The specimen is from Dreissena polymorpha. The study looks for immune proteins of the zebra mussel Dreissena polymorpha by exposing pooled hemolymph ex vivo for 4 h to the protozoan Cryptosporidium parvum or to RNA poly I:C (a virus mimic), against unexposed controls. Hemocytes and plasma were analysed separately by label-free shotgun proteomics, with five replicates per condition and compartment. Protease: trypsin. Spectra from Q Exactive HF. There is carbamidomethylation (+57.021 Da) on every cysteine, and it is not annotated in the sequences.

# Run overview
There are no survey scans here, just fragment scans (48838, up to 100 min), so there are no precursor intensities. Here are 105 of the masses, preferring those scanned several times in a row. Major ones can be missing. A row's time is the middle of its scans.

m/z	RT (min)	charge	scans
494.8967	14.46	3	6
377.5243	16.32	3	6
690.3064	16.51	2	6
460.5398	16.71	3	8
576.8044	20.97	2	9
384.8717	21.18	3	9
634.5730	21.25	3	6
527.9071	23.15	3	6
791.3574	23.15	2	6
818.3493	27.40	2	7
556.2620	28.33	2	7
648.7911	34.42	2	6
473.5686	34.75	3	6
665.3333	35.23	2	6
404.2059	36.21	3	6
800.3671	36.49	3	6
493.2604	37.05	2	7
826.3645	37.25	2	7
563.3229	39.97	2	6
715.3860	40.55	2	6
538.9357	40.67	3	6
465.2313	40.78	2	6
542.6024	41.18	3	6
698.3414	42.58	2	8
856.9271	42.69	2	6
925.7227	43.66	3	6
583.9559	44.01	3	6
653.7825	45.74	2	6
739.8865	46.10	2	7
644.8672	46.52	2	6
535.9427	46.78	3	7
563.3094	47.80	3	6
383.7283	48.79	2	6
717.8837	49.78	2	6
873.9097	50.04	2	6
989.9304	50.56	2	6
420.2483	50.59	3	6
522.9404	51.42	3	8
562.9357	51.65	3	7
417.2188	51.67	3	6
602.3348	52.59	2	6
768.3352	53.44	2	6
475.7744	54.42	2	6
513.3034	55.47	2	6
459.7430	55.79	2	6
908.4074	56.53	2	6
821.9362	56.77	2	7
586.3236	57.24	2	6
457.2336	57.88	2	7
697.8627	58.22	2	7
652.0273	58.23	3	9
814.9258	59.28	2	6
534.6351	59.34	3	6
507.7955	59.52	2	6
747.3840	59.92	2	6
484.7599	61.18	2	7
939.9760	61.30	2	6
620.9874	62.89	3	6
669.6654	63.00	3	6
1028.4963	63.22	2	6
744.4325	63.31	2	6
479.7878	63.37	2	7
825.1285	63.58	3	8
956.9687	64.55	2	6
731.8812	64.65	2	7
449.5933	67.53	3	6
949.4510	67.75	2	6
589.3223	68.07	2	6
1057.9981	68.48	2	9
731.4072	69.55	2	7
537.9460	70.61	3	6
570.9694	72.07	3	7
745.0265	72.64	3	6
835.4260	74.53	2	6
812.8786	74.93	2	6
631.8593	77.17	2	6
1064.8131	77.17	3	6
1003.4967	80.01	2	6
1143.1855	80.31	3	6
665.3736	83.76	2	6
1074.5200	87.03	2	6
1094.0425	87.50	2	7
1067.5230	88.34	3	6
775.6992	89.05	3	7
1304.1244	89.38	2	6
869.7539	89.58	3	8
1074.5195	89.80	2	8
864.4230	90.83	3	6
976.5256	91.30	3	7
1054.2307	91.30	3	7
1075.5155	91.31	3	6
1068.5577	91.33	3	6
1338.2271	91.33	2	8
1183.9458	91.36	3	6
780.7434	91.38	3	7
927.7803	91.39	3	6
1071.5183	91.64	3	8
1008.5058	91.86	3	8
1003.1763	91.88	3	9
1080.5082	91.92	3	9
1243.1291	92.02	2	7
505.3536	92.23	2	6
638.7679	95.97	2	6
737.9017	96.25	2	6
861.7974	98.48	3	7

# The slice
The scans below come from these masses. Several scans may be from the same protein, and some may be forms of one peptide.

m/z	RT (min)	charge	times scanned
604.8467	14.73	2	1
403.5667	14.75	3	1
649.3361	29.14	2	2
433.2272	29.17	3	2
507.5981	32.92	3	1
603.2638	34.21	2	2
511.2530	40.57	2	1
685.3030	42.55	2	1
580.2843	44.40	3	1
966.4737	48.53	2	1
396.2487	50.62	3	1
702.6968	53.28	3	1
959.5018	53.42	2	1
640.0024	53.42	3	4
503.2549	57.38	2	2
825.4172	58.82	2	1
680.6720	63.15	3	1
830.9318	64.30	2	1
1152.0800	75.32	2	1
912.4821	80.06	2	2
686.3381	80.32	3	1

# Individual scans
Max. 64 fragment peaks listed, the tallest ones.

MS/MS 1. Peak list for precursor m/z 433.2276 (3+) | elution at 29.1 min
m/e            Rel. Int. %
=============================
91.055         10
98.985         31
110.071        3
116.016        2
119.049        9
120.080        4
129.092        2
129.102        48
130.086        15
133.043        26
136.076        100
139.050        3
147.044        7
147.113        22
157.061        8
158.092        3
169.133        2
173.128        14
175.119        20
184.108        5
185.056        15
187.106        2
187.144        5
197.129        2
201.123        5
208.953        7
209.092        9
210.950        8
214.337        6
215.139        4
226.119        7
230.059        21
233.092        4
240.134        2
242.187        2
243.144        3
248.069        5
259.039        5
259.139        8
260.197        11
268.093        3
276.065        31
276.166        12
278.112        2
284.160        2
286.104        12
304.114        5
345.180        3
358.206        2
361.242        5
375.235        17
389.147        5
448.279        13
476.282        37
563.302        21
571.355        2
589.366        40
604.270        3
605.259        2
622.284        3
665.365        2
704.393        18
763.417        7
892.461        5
Top hit: YNKESIDSTLK
Reliability: very strong
Source protein: Vitellogenin domain-containing protein (DPMN_085284, A0A9D3YGL5)
Marked peaks: y_1-H2O = 129.102 | y_1-NH3 = 130.086 | immonium Y = 136.076 | y_1 = 147.113 | y_2-H2O = 242.187 | y_2 = 260.197 | b_2 = 278.112 | internal DST-H2O = 286.104 | internal DST = 304.114 | y_3 = 361.242 | y_4 = 448.279 | y_5 = 563.302 | b_5-H2O = 604.270 | b_5-NH3 = 605.259 | b_5 = 622.284 | y_7 = 763.417 | y_8 = 892.461
Likely interfering peptide: CDLTVTR/2 at m/z 432.72, with y_1 = 175.119 | b_2 = 276.065 | y_2 = 276.166 | y_3 = 375.235 | b_3 = 389.147 | y_4 = 476.282 | y_5 = 589.366 | y_6 = 704.393

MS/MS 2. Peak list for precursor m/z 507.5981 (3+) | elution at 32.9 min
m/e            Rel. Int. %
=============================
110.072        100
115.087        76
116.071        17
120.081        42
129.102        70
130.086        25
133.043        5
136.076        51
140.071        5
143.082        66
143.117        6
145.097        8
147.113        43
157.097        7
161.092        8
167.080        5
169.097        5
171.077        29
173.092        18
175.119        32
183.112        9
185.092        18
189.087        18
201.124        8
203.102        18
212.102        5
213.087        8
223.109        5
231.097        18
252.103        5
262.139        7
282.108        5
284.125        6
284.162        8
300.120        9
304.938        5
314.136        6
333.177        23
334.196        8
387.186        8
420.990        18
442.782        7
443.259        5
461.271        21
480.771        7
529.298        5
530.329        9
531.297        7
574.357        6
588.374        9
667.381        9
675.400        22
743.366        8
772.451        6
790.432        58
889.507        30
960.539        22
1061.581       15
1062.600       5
Top hit: AASTETAVDTIKADK
Reliability: very strong
Source protein: Vitellogenin domain-containing protein (DPMN_085284, A0A9D3YGL5)
Marked peaks: a_2 = 115.087 | y_1-H2O = 129.102 | y_1-NH3 = 130.086 | b_2 = 143.082 | internal TA-CO = 145.097 | y_1 = 147.113 | internal ST-CO = 161.092 | internal ST-H2O = 171.077 | internal TA = 173.092 | internal ST = 189.087 | internal TE-CO = 203.102 | b_3-H2O = 212.102 | internal TE-H2O = 213.087 | internal TE = 231.097 | y_2 = 262.139 | y_3 = 333.177 | internal TAVD = 387.186 | y_4-H2O = 443.259 | y_4 = 461.271 | y_9++ = 480.771 | y_10++ = 531.297 | y_5 = 574.357 | y_6 = 675.400 | y_7 = 790.432 | y_8 = 889.507 | y_9 = 960.539 | y_10 = 1061.581

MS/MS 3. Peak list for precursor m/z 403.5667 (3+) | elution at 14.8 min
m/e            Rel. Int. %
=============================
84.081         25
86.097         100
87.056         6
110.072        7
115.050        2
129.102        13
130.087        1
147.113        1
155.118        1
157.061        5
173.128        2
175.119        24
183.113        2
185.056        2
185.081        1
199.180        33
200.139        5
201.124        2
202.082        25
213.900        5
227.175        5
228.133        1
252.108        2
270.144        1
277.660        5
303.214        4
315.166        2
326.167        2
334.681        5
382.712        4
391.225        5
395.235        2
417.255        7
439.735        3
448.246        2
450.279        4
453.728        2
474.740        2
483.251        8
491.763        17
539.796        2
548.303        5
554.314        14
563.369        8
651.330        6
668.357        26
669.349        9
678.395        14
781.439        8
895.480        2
Top hit: LLSNINHNKR
Reliability: very strong
Source protein: Vitellogenin domain-containing protein (DPMN_085284, A0A9D3YGL5)
Marked peaks: immonium K-NH3 = 84.081 | immonium L/I = 86.097 | immonium N = 87.056 | immonium H = 110.072 | internal LS-CO = 173.128 | y_1 = 175.119 | internal LS-H2O = 183.113 | a_2 = 199.180 | internal NI-CO = 200.139 | internal LS = 201.124 | internal SN = 202.082 | b_2 = 227.175 | internal NI = 228.133 | internal NH = 252.108 | y_4++ = 277.660 | y_2 = 303.214 | internal LSN = 315.166 | y_5-NH3++ = 326.167 | y_5++ = 334.681 | y_6-NH3++ = 382.712 | y_6++ = 391.225 | y_3 = 417.255 | y_7-NH3++ = 439.735 | y_7++ = 448.246 | y_8-NH3++ = 483.251 | y_8++ = 491.763 | y_9-NH3++ = 539.796 | y_9++ = 548.303 | y_4 = 554.314 | y_5-NH3 = 651.330 | y_5 = 668.357 | y_6 = 781.439 | y_7 = 895.480

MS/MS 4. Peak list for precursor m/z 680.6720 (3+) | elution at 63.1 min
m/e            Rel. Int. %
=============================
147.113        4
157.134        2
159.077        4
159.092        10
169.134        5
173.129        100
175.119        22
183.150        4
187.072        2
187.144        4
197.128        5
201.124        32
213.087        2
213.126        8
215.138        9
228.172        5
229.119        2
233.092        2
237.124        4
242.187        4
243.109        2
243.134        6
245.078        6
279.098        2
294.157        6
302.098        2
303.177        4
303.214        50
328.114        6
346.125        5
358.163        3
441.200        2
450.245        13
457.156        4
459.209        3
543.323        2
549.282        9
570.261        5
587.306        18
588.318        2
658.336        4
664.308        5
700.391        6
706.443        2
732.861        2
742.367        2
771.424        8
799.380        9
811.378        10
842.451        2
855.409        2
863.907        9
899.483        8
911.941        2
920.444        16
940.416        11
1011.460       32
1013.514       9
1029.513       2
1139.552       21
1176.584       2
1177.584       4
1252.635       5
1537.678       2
Top hit: SILEDETLKAEFDMDKR
Reliability: very strong
Source protein: Vitellogenin domain-containing protein (DPMN_085284, A0A9D3YGL5)
Marked peaks: a_2 = 173.129 | y_1 = 175.119 | internal TL-CO = 187.144 | internal TL-H2O = 197.128 | b_2 = 201.124 | internal TL = 215.138 | internal LK = 242.187 | internal LE = 243.134 | internal ED = 245.078 | y_2 = 303.214 | internal DET-H2O = 328.114 | internal DET = 346.125 | internal LED = 358.163 | internal DETL = 459.209 | y_4 = 549.282 | y_5 = 664.308 | y_12-H2O++ = 732.861 | y_13++ = 799.380 | y_6 = 811.378 | y_14++ = 863.907 | y_15++ = 920.444 | y_7 = 940.416 | y_8 = 1011.460 | y_9 = 1139.552 | y_10 = 1252.635

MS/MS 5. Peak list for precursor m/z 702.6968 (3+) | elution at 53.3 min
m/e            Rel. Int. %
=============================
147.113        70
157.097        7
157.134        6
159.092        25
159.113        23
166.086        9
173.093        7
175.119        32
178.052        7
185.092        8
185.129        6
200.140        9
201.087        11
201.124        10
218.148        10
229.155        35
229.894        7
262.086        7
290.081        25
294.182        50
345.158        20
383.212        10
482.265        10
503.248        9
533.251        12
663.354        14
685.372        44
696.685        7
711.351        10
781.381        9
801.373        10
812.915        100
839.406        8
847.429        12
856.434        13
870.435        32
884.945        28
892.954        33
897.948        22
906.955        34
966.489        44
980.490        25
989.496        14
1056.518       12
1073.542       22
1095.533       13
Top hit: SVNRIDANWIRPSDSTFK
Reliability: strong
Source protein: Vitellogenin domain-containing protein (DPMN_085284, A0A9D3YGL5)
Marked peaks: y_1 = 147.113 | internal PS-CO = 157.097 | immonium W = 159.092 | a_2 = 159.113 | internal PS = 185.092 | y_2 = 294.182 | y_4 = 482.265 | b_11++ = 663.354 | b_6 = 685.372 | precursor-H2O+++ = 696.685 | y_12++ = 711.351 | y_7 = 781.381 | b_14++ = 812.915 | b_15-H2O++ = 847.429 | b_15++ = 856.434 | b_8 = 870.435 | b_16-H2O++ = 897.948 | b_16++ = 906.955 | b_17++ = 980.490 | b_9 = 1056.518

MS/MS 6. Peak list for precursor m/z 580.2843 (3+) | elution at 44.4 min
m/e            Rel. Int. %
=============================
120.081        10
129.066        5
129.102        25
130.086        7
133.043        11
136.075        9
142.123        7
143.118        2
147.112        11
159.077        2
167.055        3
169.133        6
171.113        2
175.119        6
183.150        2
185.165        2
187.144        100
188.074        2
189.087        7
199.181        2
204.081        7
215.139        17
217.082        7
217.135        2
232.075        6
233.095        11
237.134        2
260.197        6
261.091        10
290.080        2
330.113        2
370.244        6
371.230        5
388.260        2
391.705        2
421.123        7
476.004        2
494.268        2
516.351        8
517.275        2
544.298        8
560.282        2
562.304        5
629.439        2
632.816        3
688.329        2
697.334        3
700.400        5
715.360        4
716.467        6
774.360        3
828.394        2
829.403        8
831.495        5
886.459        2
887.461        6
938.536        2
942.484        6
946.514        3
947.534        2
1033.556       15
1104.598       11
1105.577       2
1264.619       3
Top hit: TIMECASDDSIKQIK
Reliability: very strong
Source protein: Vitellogenin domain-containing protein (DPMN_085284, A0A9D3YGL5)
Marked peaks: y_1-H2O = 129.102 | y_1-NH3 = 130.086 | immonium C(cam) = 133.043 | y_1 = 147.112 | internal AS = 159.077 | a_2 = 187.144 | internal CA-CO = 204.081 | b_2 = 215.139 | internal CA = 232.075 | internal ME-CO = 233.095 | y_2 = 260.197 | internal ME = 261.091 | internal EC = 290.080 | y_3-H2O = 370.244 | y_3-NH3 = 371.230 | y_3 = 388.260 | internal MEC = 421.123 | y_4 = 516.351 | y_9++ = 517.275 | y_5 = 629.439 | y_11++ = 632.816 | y_12-H2O++ = 688.329 | y_12++ = 697.334 | y_6 = 716.467 | y_7 = 831.495 | y_8 = 946.514 | y_9 = 1033.556 | y_10 = 1104.598 | y_11 = 1264.619

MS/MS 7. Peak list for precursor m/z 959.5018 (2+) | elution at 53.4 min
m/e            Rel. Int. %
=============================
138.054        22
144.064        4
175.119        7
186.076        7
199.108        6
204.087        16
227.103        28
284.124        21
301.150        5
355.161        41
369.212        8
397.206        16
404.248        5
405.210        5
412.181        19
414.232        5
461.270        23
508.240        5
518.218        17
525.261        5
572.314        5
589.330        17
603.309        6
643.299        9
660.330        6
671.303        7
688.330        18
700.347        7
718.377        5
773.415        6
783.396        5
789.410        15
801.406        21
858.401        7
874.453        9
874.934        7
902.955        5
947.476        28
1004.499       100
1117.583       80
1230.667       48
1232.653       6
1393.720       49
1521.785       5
Top hit: LGPEQYILGGTAEQGKEK
Reliability: very strong
Source protein: Vitellogenin domain-containing protein (DPMN_085284, A0A9D3YGL5)
Marked peaks: internal PE-CO = 199.108 | internal PE = 227.103 | internal GPE = 284.124 | internal PEQ = 355.161 | a_4 = 369.212 | b_4 = 397.206 | y_3 = 404.248 | internal QYI = 405.210 | internal GPEQ = 412.181 | y_4 = 461.270 | b_5-NH3 = 508.240 | b_5 = 525.261 | y_5 = 589.330 | a_6 = 660.330 | b_6-NH3 = 671.303 | b_6 = 688.330 | y_6 = 718.377 | a_7 = 773.415 | b_7-H2O = 783.396 | y_7 = 789.410 | b_7 = 801.406 | y_16++ = 874.453 | y_17++ = 902.955 | y_9 = 947.476 | y_10 = 1004.499 | y_11 = 1117.583 | y_12 = 1230.667 | y_13 = 1393.720 | y_14 = 1521.785

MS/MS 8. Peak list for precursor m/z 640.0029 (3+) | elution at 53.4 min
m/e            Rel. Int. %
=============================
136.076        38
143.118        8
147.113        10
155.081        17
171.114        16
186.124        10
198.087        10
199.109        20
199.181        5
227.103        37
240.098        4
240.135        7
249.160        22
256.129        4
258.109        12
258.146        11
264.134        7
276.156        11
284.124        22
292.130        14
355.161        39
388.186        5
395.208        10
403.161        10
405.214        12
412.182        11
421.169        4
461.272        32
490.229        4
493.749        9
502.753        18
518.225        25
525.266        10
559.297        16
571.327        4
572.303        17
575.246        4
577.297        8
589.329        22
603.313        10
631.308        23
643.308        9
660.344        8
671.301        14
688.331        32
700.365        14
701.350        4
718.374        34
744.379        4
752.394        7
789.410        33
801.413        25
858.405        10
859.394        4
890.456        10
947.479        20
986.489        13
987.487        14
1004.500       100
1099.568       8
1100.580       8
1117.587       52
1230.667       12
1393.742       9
The same neutral mass as scan 7, in a different charge state and at about the same time. Recurring here: that scan's y_5, y_6, y_7, y_9, y_10, y_11, y_12 and y_13.
Top hit: LGPEQYILGGTAEQGKEK
Reliability: very strong
Source protein: Vitellogenin domain-containing protein (DPMN_085284, A0A9D3YGL5)
Marked peaks: immonium Y = 136.076 | a_2 = 143.118 | y_1 = 147.113 | internal GP = 155.081 | b_2 = 171.114 | internal GK = 186.124 | internal PE-CO = 199.109 | internal PE = 227.103 | internal EQ-H2O = 240.098 | internal EQ = 258.109 | y_2-H2O = 258.146 | internal QY-CO = 264.134 | y_2 = 276.156 | internal GPE = 284.124 | internal QY = 292.130 | internal PEQ = 355.161 | y_7++ = 395.208 | internal EQY-H2O = 403.161 | internal QYI = 405.214 | internal GPEQ = 412.182 | internal EQY = 421.169 | y_4 = 461.272 | y_10-H2O++ = 493.749 | y_10++ = 502.753 | internal PEQY = 518.225 | b_5 = 525.266 | y_11++ = 559.297 | y_5-NH3 = 572.303 | y_5 = 589.329 | internal PEQYI = 631.308 | b_6-NH3 = 671.301 | b_6 = 688.331 | y_6-H2O = 700.365 | y_6-NH3 = 701.350 | y_6 = 718.374 | y_14-H2O++ = 752.394 | y_7 = 789.410 | b_7 = 801.413 | y_8 = 890.456 | y_9 = 947.479 | y_10-H2O = 986.489 | y_10-H2O isotope = 987.487 | y_10 = 1004.500 | y_11-H2O = 1099.568 | y_11-H2O isotope = 1100.580 | y_11 = 1117.587 | y_12 = 1230.667 | y_13 = 1393.742

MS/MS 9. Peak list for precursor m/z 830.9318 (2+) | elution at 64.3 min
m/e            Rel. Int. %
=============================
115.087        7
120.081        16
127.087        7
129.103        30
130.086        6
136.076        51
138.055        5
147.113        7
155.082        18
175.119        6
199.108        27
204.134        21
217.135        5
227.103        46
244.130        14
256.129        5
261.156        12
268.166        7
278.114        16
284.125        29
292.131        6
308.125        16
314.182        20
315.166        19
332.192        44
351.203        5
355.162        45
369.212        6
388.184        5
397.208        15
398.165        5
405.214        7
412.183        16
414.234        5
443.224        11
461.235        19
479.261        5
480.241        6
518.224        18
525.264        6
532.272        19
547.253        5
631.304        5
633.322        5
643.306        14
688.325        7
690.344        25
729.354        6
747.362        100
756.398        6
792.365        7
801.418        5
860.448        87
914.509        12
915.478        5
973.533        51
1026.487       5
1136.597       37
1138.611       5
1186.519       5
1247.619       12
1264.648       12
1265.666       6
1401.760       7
Against scan 8, this peptide measures about 257.14 Da lighter. Shared peaks include scan 8's b_5, b_6, b_7 and y_1. Shifted by that mass: that scan's y_4 to 204.134 (y_2 here), y_5 to 332.192 (y_3 here), y_6 to 461.235 (y_4 here), y_7 to 532.272 (y_5 here), y_8 to 633.322 (y_6 here).
Top hit: LGPEQYILGGTAEQGK
Reliability: very strong
Source protein: Vitellogenin domain-containing protein (DPMN_085284, A0A9D3YGL5)
Marked peaks: internal GP-CO = 127.087 | y_1-H2O = 129.103 | y_1-NH3 = 130.086 | immonium Y = 136.076 | y_1 = 147.113 | internal GP = 155.082 | internal PE-CO = 199.108 | y_2 = 204.134 | internal PE = 227.103 | b_3 = 268.166 | internal GPE = 284.125 | internal QY = 292.131 | y_3-H2O = 314.182 | y_3-NH3 = 315.166 | y_3 = 332.192 | internal PEQ = 355.162 | a_4 = 369.212 | b_4 = 397.208 | internal QYI = 405.214 | internal GPEQ = 412.183 | y_4-H2O = 443.224 | y_4 = 461.235 | internal PEQY = 518.224 | b_5 = 525.264 | y_5 = 532.272 | y_6 = 633.322 | b_6 = 688.325 | y_7 = 690.344 | y_8-H2O = 729.354 | y_8 = 747.362 | b_7 = 801.418 | y_9 = 860.448 | b_8 = 914.509 | y_10 = 973.533 | y_11 = 1136.597 | y_12-NH3 = 1247.619 | y_12 = 1264.648

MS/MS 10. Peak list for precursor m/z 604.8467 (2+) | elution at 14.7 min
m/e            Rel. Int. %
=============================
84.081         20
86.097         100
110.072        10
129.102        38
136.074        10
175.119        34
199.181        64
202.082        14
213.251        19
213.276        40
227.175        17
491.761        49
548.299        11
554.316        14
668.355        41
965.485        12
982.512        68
The same neutral mass as scan 3, at another charge and at about the same time. Shared peaks include that scan's b_2, y_1, y_4, y_5, y_8++ and y_9++.
Top hit: LLSNINHNKR
Reliability: very strong
Source protein: Vitellogenin domain-containing protein (DPMN_085284, A0A9D3YGL5)
Marked peaks: immonium K-NH3 = 84.081 | immonium L/I = 86.097 | immonium H = 110.072 | y_1 = 175.119 | a_2 = 199.181 | internal SN = 202.082 | b_2 = 227.175 | y_8++ = 491.761 | y_9++ = 548.299 | y_4 = 554.316 | y_5 = 668.355 | y_8-NH3 = 965.485 | y_8 = 982.512

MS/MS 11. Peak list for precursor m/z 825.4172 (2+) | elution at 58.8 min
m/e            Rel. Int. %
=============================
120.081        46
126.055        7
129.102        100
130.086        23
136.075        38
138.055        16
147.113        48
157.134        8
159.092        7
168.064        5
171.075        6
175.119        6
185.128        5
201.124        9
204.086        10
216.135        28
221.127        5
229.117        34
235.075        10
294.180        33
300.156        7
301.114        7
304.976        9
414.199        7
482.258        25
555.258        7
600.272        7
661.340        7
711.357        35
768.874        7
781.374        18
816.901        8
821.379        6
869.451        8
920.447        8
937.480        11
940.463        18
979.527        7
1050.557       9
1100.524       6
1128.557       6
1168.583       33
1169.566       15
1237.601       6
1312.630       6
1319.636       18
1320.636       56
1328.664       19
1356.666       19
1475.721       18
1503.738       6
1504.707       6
Compared with scan 5, this peptide measures about 456.25 Da lighter. The peaks in common include scan 5's y_1, y_2, y_4, y_7 and y_12++. Moved by the same mass: that scan's b_6 to 229.117 (b_2 here), b_9 to 600.272 (b_5 here).
Top hit: IDANWIRPSDSTFK
Reliability: very strong
Source protein: Vitellogenin domain-containing protein (DPMN_085284, A0A9D3YGL5)
Marked peaks: immonium F = 120.081 | y_1-H2O = 129.102 | y_1-NH3 = 130.086 | y_1 = 147.113 | immonium W = 159.092 | a_2 = 201.124 | b_2 = 229.117 | y_2 = 294.180 | b_3 = 300.156 | internal DAN = 301.114 | b_4 = 414.199 | y_4 = 482.258 | b_5 = 600.272 | y_12++ = 711.357 | y_13++ = 768.874 | y_7 = 781.374 | precursor-NH3++ = 816.901 | b_7 = 869.451 | y_8-NH3 = 920.447 | y_8 = 937.480 | y_9 = 1050.557 | b_10 = 1168.583 | b_11-H2O = 1237.601 | a_12 = 1328.664 | b_12 = 1356.666 | a_13 = 1475.721 | b_13 = 1503.738

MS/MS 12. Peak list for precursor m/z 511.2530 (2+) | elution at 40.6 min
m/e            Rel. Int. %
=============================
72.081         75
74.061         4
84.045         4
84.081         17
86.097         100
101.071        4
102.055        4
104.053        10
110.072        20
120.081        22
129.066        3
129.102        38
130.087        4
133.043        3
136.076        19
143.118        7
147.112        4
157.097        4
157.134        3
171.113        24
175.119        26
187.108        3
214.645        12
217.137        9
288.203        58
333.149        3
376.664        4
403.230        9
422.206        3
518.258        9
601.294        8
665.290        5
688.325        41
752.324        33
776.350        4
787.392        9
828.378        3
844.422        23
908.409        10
Top hit: LGVSM[Oxidation]DDLR
Reliability: very strong
Source protein: Vitellogenin domain-containing protein (DPMN_085284, A0A9D3YGL5)
Marked peaks: immonium V = 72.081 | immonium L/I = 86.097 | immonium M = 104.053 | internal GV-CO = 129.102 | a_2 = 143.118 | internal GV = 157.097 | b_2 = 171.113 | y_1 = 175.119 | internal VS = 187.108 | y_2 = 288.203 | y_5++ = 333.149 | y_6++ = 376.664 | y_3 = 403.230 | y_4 = 518.258 | y_5-CH4SO = 601.294 | y_5 = 665.290 | y_6-CH4SO = 688.325 | y_6 = 752.324 | y_7-CH4SO = 787.392 | y_8 = 908.409

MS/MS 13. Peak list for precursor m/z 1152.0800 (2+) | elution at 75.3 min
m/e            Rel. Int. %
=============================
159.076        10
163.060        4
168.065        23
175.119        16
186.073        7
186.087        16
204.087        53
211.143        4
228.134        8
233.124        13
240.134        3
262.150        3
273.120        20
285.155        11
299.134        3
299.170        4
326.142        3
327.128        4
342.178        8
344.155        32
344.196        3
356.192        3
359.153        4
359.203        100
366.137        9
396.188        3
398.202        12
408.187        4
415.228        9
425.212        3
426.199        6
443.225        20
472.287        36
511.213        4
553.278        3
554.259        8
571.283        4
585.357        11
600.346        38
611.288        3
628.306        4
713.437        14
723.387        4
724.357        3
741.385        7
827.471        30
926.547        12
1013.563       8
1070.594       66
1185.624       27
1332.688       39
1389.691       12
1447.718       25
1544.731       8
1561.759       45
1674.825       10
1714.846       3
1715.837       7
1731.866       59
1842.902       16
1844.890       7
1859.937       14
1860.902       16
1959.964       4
Top hit: ASGQVQGLNDFDGSVNIQLPSR at M+1
Reliability: very strong
Source protein: Vitellogenin domain-containing protein (DPMN_085284, A0A9D3YGL5)
Marked peaks: b_2 = 159.076 | y_1 = 175.119 | internal GQ = 186.087 | internal LP = 211.143 | internal QV = 228.134 | y_2 = 262.150 | internal SGQ = 273.120 | internal GQV = 285.155 | internal QGL = 299.170 | b_4-H2O = 326.142 | b_4-NH3 = 327.128 | y_3-NH3 = 342.178 | b_4 = 344.155 | internal QVQ = 356.192 | internal DGSV = 359.153 | y_3 = 359.203 | a_5 = 415.228 | b_5-H2O = 425.212 | b_5-NH3 = 426.199 | b_5 = 443.225 | y_4 = 472.287 | b_6-H2O = 553.278 | b_6-NH3 = 554.259 | b_6 = 571.283 | y_5 = 600.346 | b_7 = 628.306 | y_6 = 713.437 | b_8-H2O = 723.387 | y_13++ = 724.357 | b_8 = 741.385 | y_7 = 827.471 | y_8 = 926.547 | y_9 = 1013.563 | y_10 = 1070.594 | y_11 = 1185.624 | y_12 = 1332.688 | y_13 = 1447.718 | y_14-NH3 = 1544.731 | y_14 = 1561.759 | y_15 = 1674.825 | y_16-NH3 = 1714.846 | y_16-NH3 isotope = 1715.837 | y_16 = 1731.866 | y_17-NH3 = 1842.902 | y_17 = 1859.937

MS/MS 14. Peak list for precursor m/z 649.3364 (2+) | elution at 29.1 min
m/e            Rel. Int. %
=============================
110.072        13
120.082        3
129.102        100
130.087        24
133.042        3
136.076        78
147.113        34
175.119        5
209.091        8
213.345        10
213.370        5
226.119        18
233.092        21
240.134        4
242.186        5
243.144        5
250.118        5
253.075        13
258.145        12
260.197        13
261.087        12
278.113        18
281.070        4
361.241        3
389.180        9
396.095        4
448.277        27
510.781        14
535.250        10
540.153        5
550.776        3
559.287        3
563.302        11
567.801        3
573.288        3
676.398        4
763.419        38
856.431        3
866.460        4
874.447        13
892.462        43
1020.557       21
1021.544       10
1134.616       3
The same neutral mass as scan 1, in a different charge state and at about the same time. Recurring here: that scan's b_2, y_1, y_2, y_3, y_4, y_5, y_7 and y_8.
Top hit: YNKESIDSTLK
Reliability: very strong
Source protein: Vitellogenin domain-containing protein (DPMN_085284, A0A9D3YGL5)
Marked peaks: y_1-H2O = 129.102 | y_1-NH3 = 130.087 | immonium Y = 136.076 | y_1 = 147.113 | internal KE-H2O = 240.134 | y_2-H2O = 242.186 | internal NK = 243.144 | a_2 = 250.118 | internal KE = 258.145 | y_2 = 260.197 | b_2-NH3 = 261.087 | b_2 = 278.113 | y_3 = 361.241 | b_3-NH3 = 389.180 | y_4 = 448.277 | y_9++ = 510.781 | b_4 = 535.250 | y_10-NH3++ = 559.287 | y_5 = 563.302 | y_10++ = 567.801 | y_7 = 763.419 | y_8-H2O = 874.447 | y_8 = 892.462 | y_9 = 1020.557

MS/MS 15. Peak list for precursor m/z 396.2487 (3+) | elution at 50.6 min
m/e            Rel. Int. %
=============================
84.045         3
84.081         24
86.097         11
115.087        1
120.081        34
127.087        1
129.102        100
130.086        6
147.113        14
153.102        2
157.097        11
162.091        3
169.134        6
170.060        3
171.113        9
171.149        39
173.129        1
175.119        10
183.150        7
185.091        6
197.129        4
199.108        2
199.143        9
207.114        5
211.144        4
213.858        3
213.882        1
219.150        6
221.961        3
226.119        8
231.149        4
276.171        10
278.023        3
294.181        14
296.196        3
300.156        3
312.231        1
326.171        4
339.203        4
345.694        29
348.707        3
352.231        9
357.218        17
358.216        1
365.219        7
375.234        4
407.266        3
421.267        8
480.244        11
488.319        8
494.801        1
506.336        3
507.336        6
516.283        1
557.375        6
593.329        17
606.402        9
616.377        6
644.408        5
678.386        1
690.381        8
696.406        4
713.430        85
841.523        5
Top hit: VVFKPQLSIR
Reliability: very strong
Source protein: Vitellogenin domain-containing protein (DPMN_085284, A0A9D3YGL5)
Marked peaks: immonium Q-NH3 = 84.045 | immonium K-NH3 = 84.081 | immonium L/I = 86.097 | immonium F = 120.081 | a_2 = 171.149 | y_1 = 175.119 | b_2 = 199.143 | internal PQL = 339.203 | y_6-NH3++ = 348.707 | y_6++ = 357.218 | y_3 = 375.234 | y_7++ = 421.267 | y_4 = 488.319 | y_8++ = 494.801 | y_5 = 616.377 | y_6-NH3 = 696.406 | y_6 = 713.430 | y_7 = 841.523

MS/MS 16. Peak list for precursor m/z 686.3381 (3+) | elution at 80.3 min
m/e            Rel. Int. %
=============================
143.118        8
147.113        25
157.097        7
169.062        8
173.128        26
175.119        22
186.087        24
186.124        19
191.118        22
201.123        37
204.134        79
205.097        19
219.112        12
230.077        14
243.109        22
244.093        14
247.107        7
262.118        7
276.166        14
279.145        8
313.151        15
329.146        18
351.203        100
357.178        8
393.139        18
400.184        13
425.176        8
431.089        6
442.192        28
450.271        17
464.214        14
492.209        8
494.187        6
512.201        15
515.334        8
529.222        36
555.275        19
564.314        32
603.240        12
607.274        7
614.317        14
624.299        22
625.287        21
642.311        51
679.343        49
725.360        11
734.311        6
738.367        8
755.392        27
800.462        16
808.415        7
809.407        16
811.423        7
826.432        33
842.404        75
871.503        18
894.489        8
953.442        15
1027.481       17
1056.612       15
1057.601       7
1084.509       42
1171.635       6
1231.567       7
Top hit: SPTNELIAFGGQYDNVFGK
Reliability: very strong
Source protein: Vitellogenin domain-containing protein (DPMN_085284, A0A9D3YGL5)
Marked peaks: y_1 = 147.113 | a_2 = 157.097 | internal GQ = 186.087 | y_2-H2O = 186.124 | internal AF-CO = 191.118 | y_2 = 204.134 | internal FG = 205.097 | internal AF = 219.112 | internal DN = 230.077 | internal GGQ = 243.109 | internal NE = 244.093 | internal FGG = 262.118 | internal PTN = 313.151 | internal DNV = 329.146 | y_3 = 351.203 | internal NEL = 357.178 | internal YDN = 393.139 | b_4 = 400.184 | internal PTNE = 442.192 | y_4 = 450.271 | internal YDNV = 492.209 | b_5-NH3 = 512.201 | b_5 = 529.222 | internal PTNEL = 555.275 | y_5 = 564.314 | a_6 = 614.317 | b_6-H2O = 624.299 | b_6-NH3 = 625.287 | b_6 = 642.311 | y_6 = 679.343 | b_7-NH3 = 738.367 | b_7 = 755.392 | b_8-H2O = 808.415 | b_8-NH3 = 809.407 | b_8 = 826.432 | y_7 = 842.404 | y_8-NH3 = 953.442 | y_9 = 1027.481 | y_10 = 1084.509 | y_11 = 1231.567

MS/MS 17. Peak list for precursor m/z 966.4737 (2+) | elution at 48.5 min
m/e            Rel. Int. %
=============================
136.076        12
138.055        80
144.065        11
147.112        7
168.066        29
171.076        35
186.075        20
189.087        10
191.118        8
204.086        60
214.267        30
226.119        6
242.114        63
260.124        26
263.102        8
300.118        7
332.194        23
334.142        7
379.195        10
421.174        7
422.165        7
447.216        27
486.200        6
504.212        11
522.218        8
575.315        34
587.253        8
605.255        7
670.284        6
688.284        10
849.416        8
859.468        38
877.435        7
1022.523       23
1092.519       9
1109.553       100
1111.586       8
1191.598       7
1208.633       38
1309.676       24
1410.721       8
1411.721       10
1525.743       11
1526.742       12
Top hit: TSAFDTTVSYGNIKDANK
Reliability: very strong
Source protein: Vitellogenin domain-containing protein (DPMN_085284, A0A9D3YGL5)
Marked peaks: immonium Y = 136.076 | y_1 = 147.112 | b_2-H2O = 171.076 | b_2 = 189.087 | b_3-H2O = 242.114 | b_3 = 260.124 | internal FD = 263.102 | y_3 = 332.194 | internal AFD = 334.142 | internal SAFD = 421.174 | internal SYGN = 422.165 | y_4 = 447.216 | b_5-H2O = 504.212 | b_5 = 522.218 | y_5 = 575.315 | b_6-H2O = 605.255 | y_8 = 859.468 | y_9 = 1022.523 | y_10-NH3 = 1092.519 | y_10 = 1109.553 | y_11-NH3 = 1191.598 | y_11 = 1208.633 | y_12 = 1309.676 | y_13 = 1410.721 | y_13 isotope = 1411.721 | y_14 = 1525.743 | y_14 isotope = 1526.742

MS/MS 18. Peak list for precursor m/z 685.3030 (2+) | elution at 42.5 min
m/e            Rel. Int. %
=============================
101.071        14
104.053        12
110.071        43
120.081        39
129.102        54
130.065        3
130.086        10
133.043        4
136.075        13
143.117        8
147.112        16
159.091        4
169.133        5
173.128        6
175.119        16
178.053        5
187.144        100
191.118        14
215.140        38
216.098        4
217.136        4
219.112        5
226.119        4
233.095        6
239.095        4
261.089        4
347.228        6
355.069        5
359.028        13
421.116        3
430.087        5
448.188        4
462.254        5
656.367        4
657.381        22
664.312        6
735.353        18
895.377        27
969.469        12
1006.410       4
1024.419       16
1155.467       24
Relative to scan 6, the neutral mass is about 369.24 Da lighter. Shared peaks include that scan's b_2 and y_1. Shifted by that mass: scan 6's y_6 to 347.228 (y_3 here), y_7 to 462.254 (y_4 here), y_9 to 664.312 (y_6 here), y_10 to 735.353 (y_7 here), y_11 to 895.377 (y_8 here).
Top hit: TIMECASDDSIK
Reliability: very strong
Source protein: Vitellogenin domain-containing protein (DPMN_085284, A0A9D3YGL5)
Marked peaks: immonium M = 104.053 | y_1-H2O = 129.102 | y_1-NH3 = 130.086 | immonium C(cam) = 133.043 | y_1 = 147.112 | a_2 = 187.144 | b_2 = 215.140 | internal ME-CO = 233.095 | internal ME = 261.089 | y_3 = 347.228 | internal MEC = 421.116 | y_8++ = 448.188 | y_4 = 462.254 | y_6 = 664.312 | y_7 = 735.353 | y_8 = 895.377 | y_9-H2O = 1006.410 | y_9 = 1024.419 | y_10 = 1155.467

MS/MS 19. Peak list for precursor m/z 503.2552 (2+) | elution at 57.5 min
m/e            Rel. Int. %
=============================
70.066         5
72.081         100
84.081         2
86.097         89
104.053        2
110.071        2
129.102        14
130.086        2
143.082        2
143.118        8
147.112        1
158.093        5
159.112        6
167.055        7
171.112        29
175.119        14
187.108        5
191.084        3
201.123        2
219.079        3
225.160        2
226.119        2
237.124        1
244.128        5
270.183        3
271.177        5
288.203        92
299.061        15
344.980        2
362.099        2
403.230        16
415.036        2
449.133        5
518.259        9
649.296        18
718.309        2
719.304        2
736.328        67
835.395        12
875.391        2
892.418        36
Compared with scan 12, this peptide measures about 16.00 Da lighter. Shared peaks include scan 12's b_2, y_1, y_2, y_3 and y_4. Shifted by that mass: that scan's y_5 to 649.296, y_6 to 736.328, y_8 to 892.418.
Top hit: LGVSMDDLR
Reliability: very strong
Source protein: Vitellogenin domain-containing protein (DPMN_085284, A0A9D3YGL5)
Marked peaks: immonium V = 72.081 | immonium L/I = 86.097 | immonium M = 104.053 | a_2 = 143.118 | y_1-NH3 = 158.093 | internal VS-CO = 159.112 | b_2 = 171.112 | y_1 = 175.119 | internal VS = 187.108 | internal SM-CO = 191.084 | internal SM = 219.079 | internal GVS-H2O = 226.119 | internal GVS = 244.128 | b_3 = 270.183 | y_2-NH3 = 271.177 | y_2 = 288.203 | internal MDD = 362.099 | y_3 = 403.230 | internal SMDD = 449.133 | y_4 = 518.259 | y_5 = 649.296 | b_7 = 718.309 | y_6-NH3 = 719.304 | y_6 = 736.328 | y_7 = 835.395 | y_8-NH3 = 875.391 | y_8 = 892.418

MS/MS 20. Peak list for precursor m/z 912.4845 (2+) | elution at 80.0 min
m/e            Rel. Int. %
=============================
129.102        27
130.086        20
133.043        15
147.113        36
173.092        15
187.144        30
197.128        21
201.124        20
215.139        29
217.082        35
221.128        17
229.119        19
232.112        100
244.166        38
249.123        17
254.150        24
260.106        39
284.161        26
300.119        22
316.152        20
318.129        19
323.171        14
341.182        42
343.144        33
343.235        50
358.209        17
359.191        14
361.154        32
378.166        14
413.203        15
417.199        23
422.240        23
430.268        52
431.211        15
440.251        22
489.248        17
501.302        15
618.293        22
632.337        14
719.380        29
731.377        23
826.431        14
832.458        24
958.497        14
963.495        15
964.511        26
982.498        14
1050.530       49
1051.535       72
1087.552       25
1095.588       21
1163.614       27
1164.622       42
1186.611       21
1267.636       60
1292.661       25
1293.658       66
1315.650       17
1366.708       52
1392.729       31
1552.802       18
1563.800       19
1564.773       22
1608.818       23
Top hit: ITSEVELSMLSMASPVK at M+2
Reliability: strong
Source protein: Vitellogenin domain-containing protein (DPMN_085284, A0A9D3YGL5)
Marked peaks: y_1-H2O = 129.102 | y_1-NH3 = 130.086 | y_1 = 147.113 | a_2 = 187.144 | b_2-H2O = 197.128 | b_2 = 215.139 | b_3-H2O = 284.161 | internal TSE-H2O = 300.119 | internal SEV = 316.152 | internal TSE = 318.129 | y_3 = 343.235 | b_4-H2O = 413.203 | internal TSEV = 417.199 | y_4 = 430.268 | b_4 = 431.211 | y_5 = 501.302 | y_6 = 632.337 | y_7 = 719.380 | y_8 = 832.458 | y_9 = 963.495 | y_10 = 1050.530 | y_10 isotope = 1051.535 | y_11 = 1163.614 | y_11 isotope = 1164.622 | y_12 = 1292.661 | y_12 isotope = 1293.658

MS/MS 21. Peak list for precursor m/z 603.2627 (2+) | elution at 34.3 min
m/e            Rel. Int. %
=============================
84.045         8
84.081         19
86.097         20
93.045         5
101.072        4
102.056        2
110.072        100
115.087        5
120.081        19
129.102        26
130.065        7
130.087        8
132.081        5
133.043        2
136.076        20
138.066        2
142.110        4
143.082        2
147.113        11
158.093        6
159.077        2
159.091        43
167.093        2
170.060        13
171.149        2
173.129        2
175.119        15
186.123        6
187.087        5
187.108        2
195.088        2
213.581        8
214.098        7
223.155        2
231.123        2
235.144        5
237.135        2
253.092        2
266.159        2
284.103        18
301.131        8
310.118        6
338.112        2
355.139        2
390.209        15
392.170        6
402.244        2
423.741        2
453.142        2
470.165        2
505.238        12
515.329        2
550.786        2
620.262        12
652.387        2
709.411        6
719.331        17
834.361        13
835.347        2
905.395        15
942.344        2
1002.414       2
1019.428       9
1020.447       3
Top hit: WNADVDDSQR
Reliability: very strong
Source protein: Vitellogenin domain-containing protein (DPMN_085284, A0A9D3YGL5)
Marked peaks: immonium Q-NH3 = 84.045 | immonium Q = 101.072 | y_1-NH3 = 158.093 | immonium W = 159.091 | y_1 = 175.119 | b_2-NH3 = 284.103 | b_2 = 301.131 | b_3-NH3 = 355.139 | y_3 = 390.209 | b_4-NH3 = 470.165 | y_4 = 505.238 | y_5 = 620.262 | y_6 = 719.331 | y_7 = 834.361 | y_8 = 905.395 | y_9-NH3 = 1002.414 | y_9 = 1019.428

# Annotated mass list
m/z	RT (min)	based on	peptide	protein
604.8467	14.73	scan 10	LLSNINHNKR	Vitellogenin domain-containing protein (A0A9D3YGL5)
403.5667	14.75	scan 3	LLSNINHNKR	Vitellogenin domain-containing protein (A0A9D3YGL5)
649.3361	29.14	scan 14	YNKESIDSTLK	Vitellogenin domain-containing protein (A0A9D3YGL5)
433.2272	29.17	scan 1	YNKESIDSTLK	Vitellogenin domain-containing protein (A0A9D3YGL5)
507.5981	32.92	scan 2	AASTETAVDTIKADK	Vitellogenin domain-containing protein (A0A9D3YGL5)
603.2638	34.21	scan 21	WNADVDDSQR	Vitellogenin domain-containing protein (A0A9D3YGL5)
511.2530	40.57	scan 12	LGVSM[Oxidation]DDLR	Vitellogenin domain-containing protein (A0A9D3YGL5)
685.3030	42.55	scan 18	TIMECASDDSIK	Vitellogenin domain-containing protein (A0A9D3YGL5)
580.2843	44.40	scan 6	TIMECASDDSIKQIK	Vitellogenin domain-containing protein (A0A9D3YGL5)
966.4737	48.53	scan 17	TSAFDTTVSYGNIKDANK	Vitellogenin domain-containing protein (A0A9D3YGL5)
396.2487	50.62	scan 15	VVFKPQLSIR	Vitellogenin domain-containing protein (A0A9D3YGL5)
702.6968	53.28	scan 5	SVNRIDANWIRPSDSTFK	Vitellogenin domain-containing protein (A0A9D3YGL5)
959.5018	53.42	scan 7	LGPEQYILGGTAEQGKEK	Vitellogenin domain-containing protein (A0A9D3YGL5)
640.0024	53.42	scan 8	LGPEQYILGGTAEQGKEK	Vitellogenin domain-containing protein (A0A9D3YGL5)
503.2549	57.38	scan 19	LGVSMDDLR	Vitellogenin domain-containing protein (A0A9D3YGL5)
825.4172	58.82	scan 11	IDANWIRPSDSTFK	Vitellogenin domain-containing protein (A0A9D3YGL5)
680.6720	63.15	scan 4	SILEDETLKAEFDMDKR	Vitellogenin domain-containing protein (A0A9D3YGL5)
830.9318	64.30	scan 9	LGPEQYILGGTAEQGK	Vitellogenin domain-containing protein (A0A9D3YGL5)
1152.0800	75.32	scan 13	ASGQVQGLNDFDGSVNIQLPSR at M+1	Vitellogenin domain-containing protein (A0A9D3YGL5)
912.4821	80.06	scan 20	ITSEVELSMLSMASPVK at M+2	Vitellogenin domain-containing protein (A0A9D3YGL5)
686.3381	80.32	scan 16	SPTNELIAFGGQYDNVFGK	Vitellogenin domain-containing protein (A0A9D3YGL5)

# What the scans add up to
- Scans 1, 2, 3, 4, 5, 6, 7, 8, 9, 10, 11, 12, 13, 14, 15, 16, 17, 18, 19, 20 and 21: 17 peptides of Vitellogenin domain-containing protein (DPMN_085284, A0A9D3YGL5). These scans cover residues 557-571, 606-622, 705-719, 729-737, 1166-1194, 1308-1335, 1390-1400, 1449-1483, 1490-1507, 1556-1565 and 1570-1591 of its 1638 residues.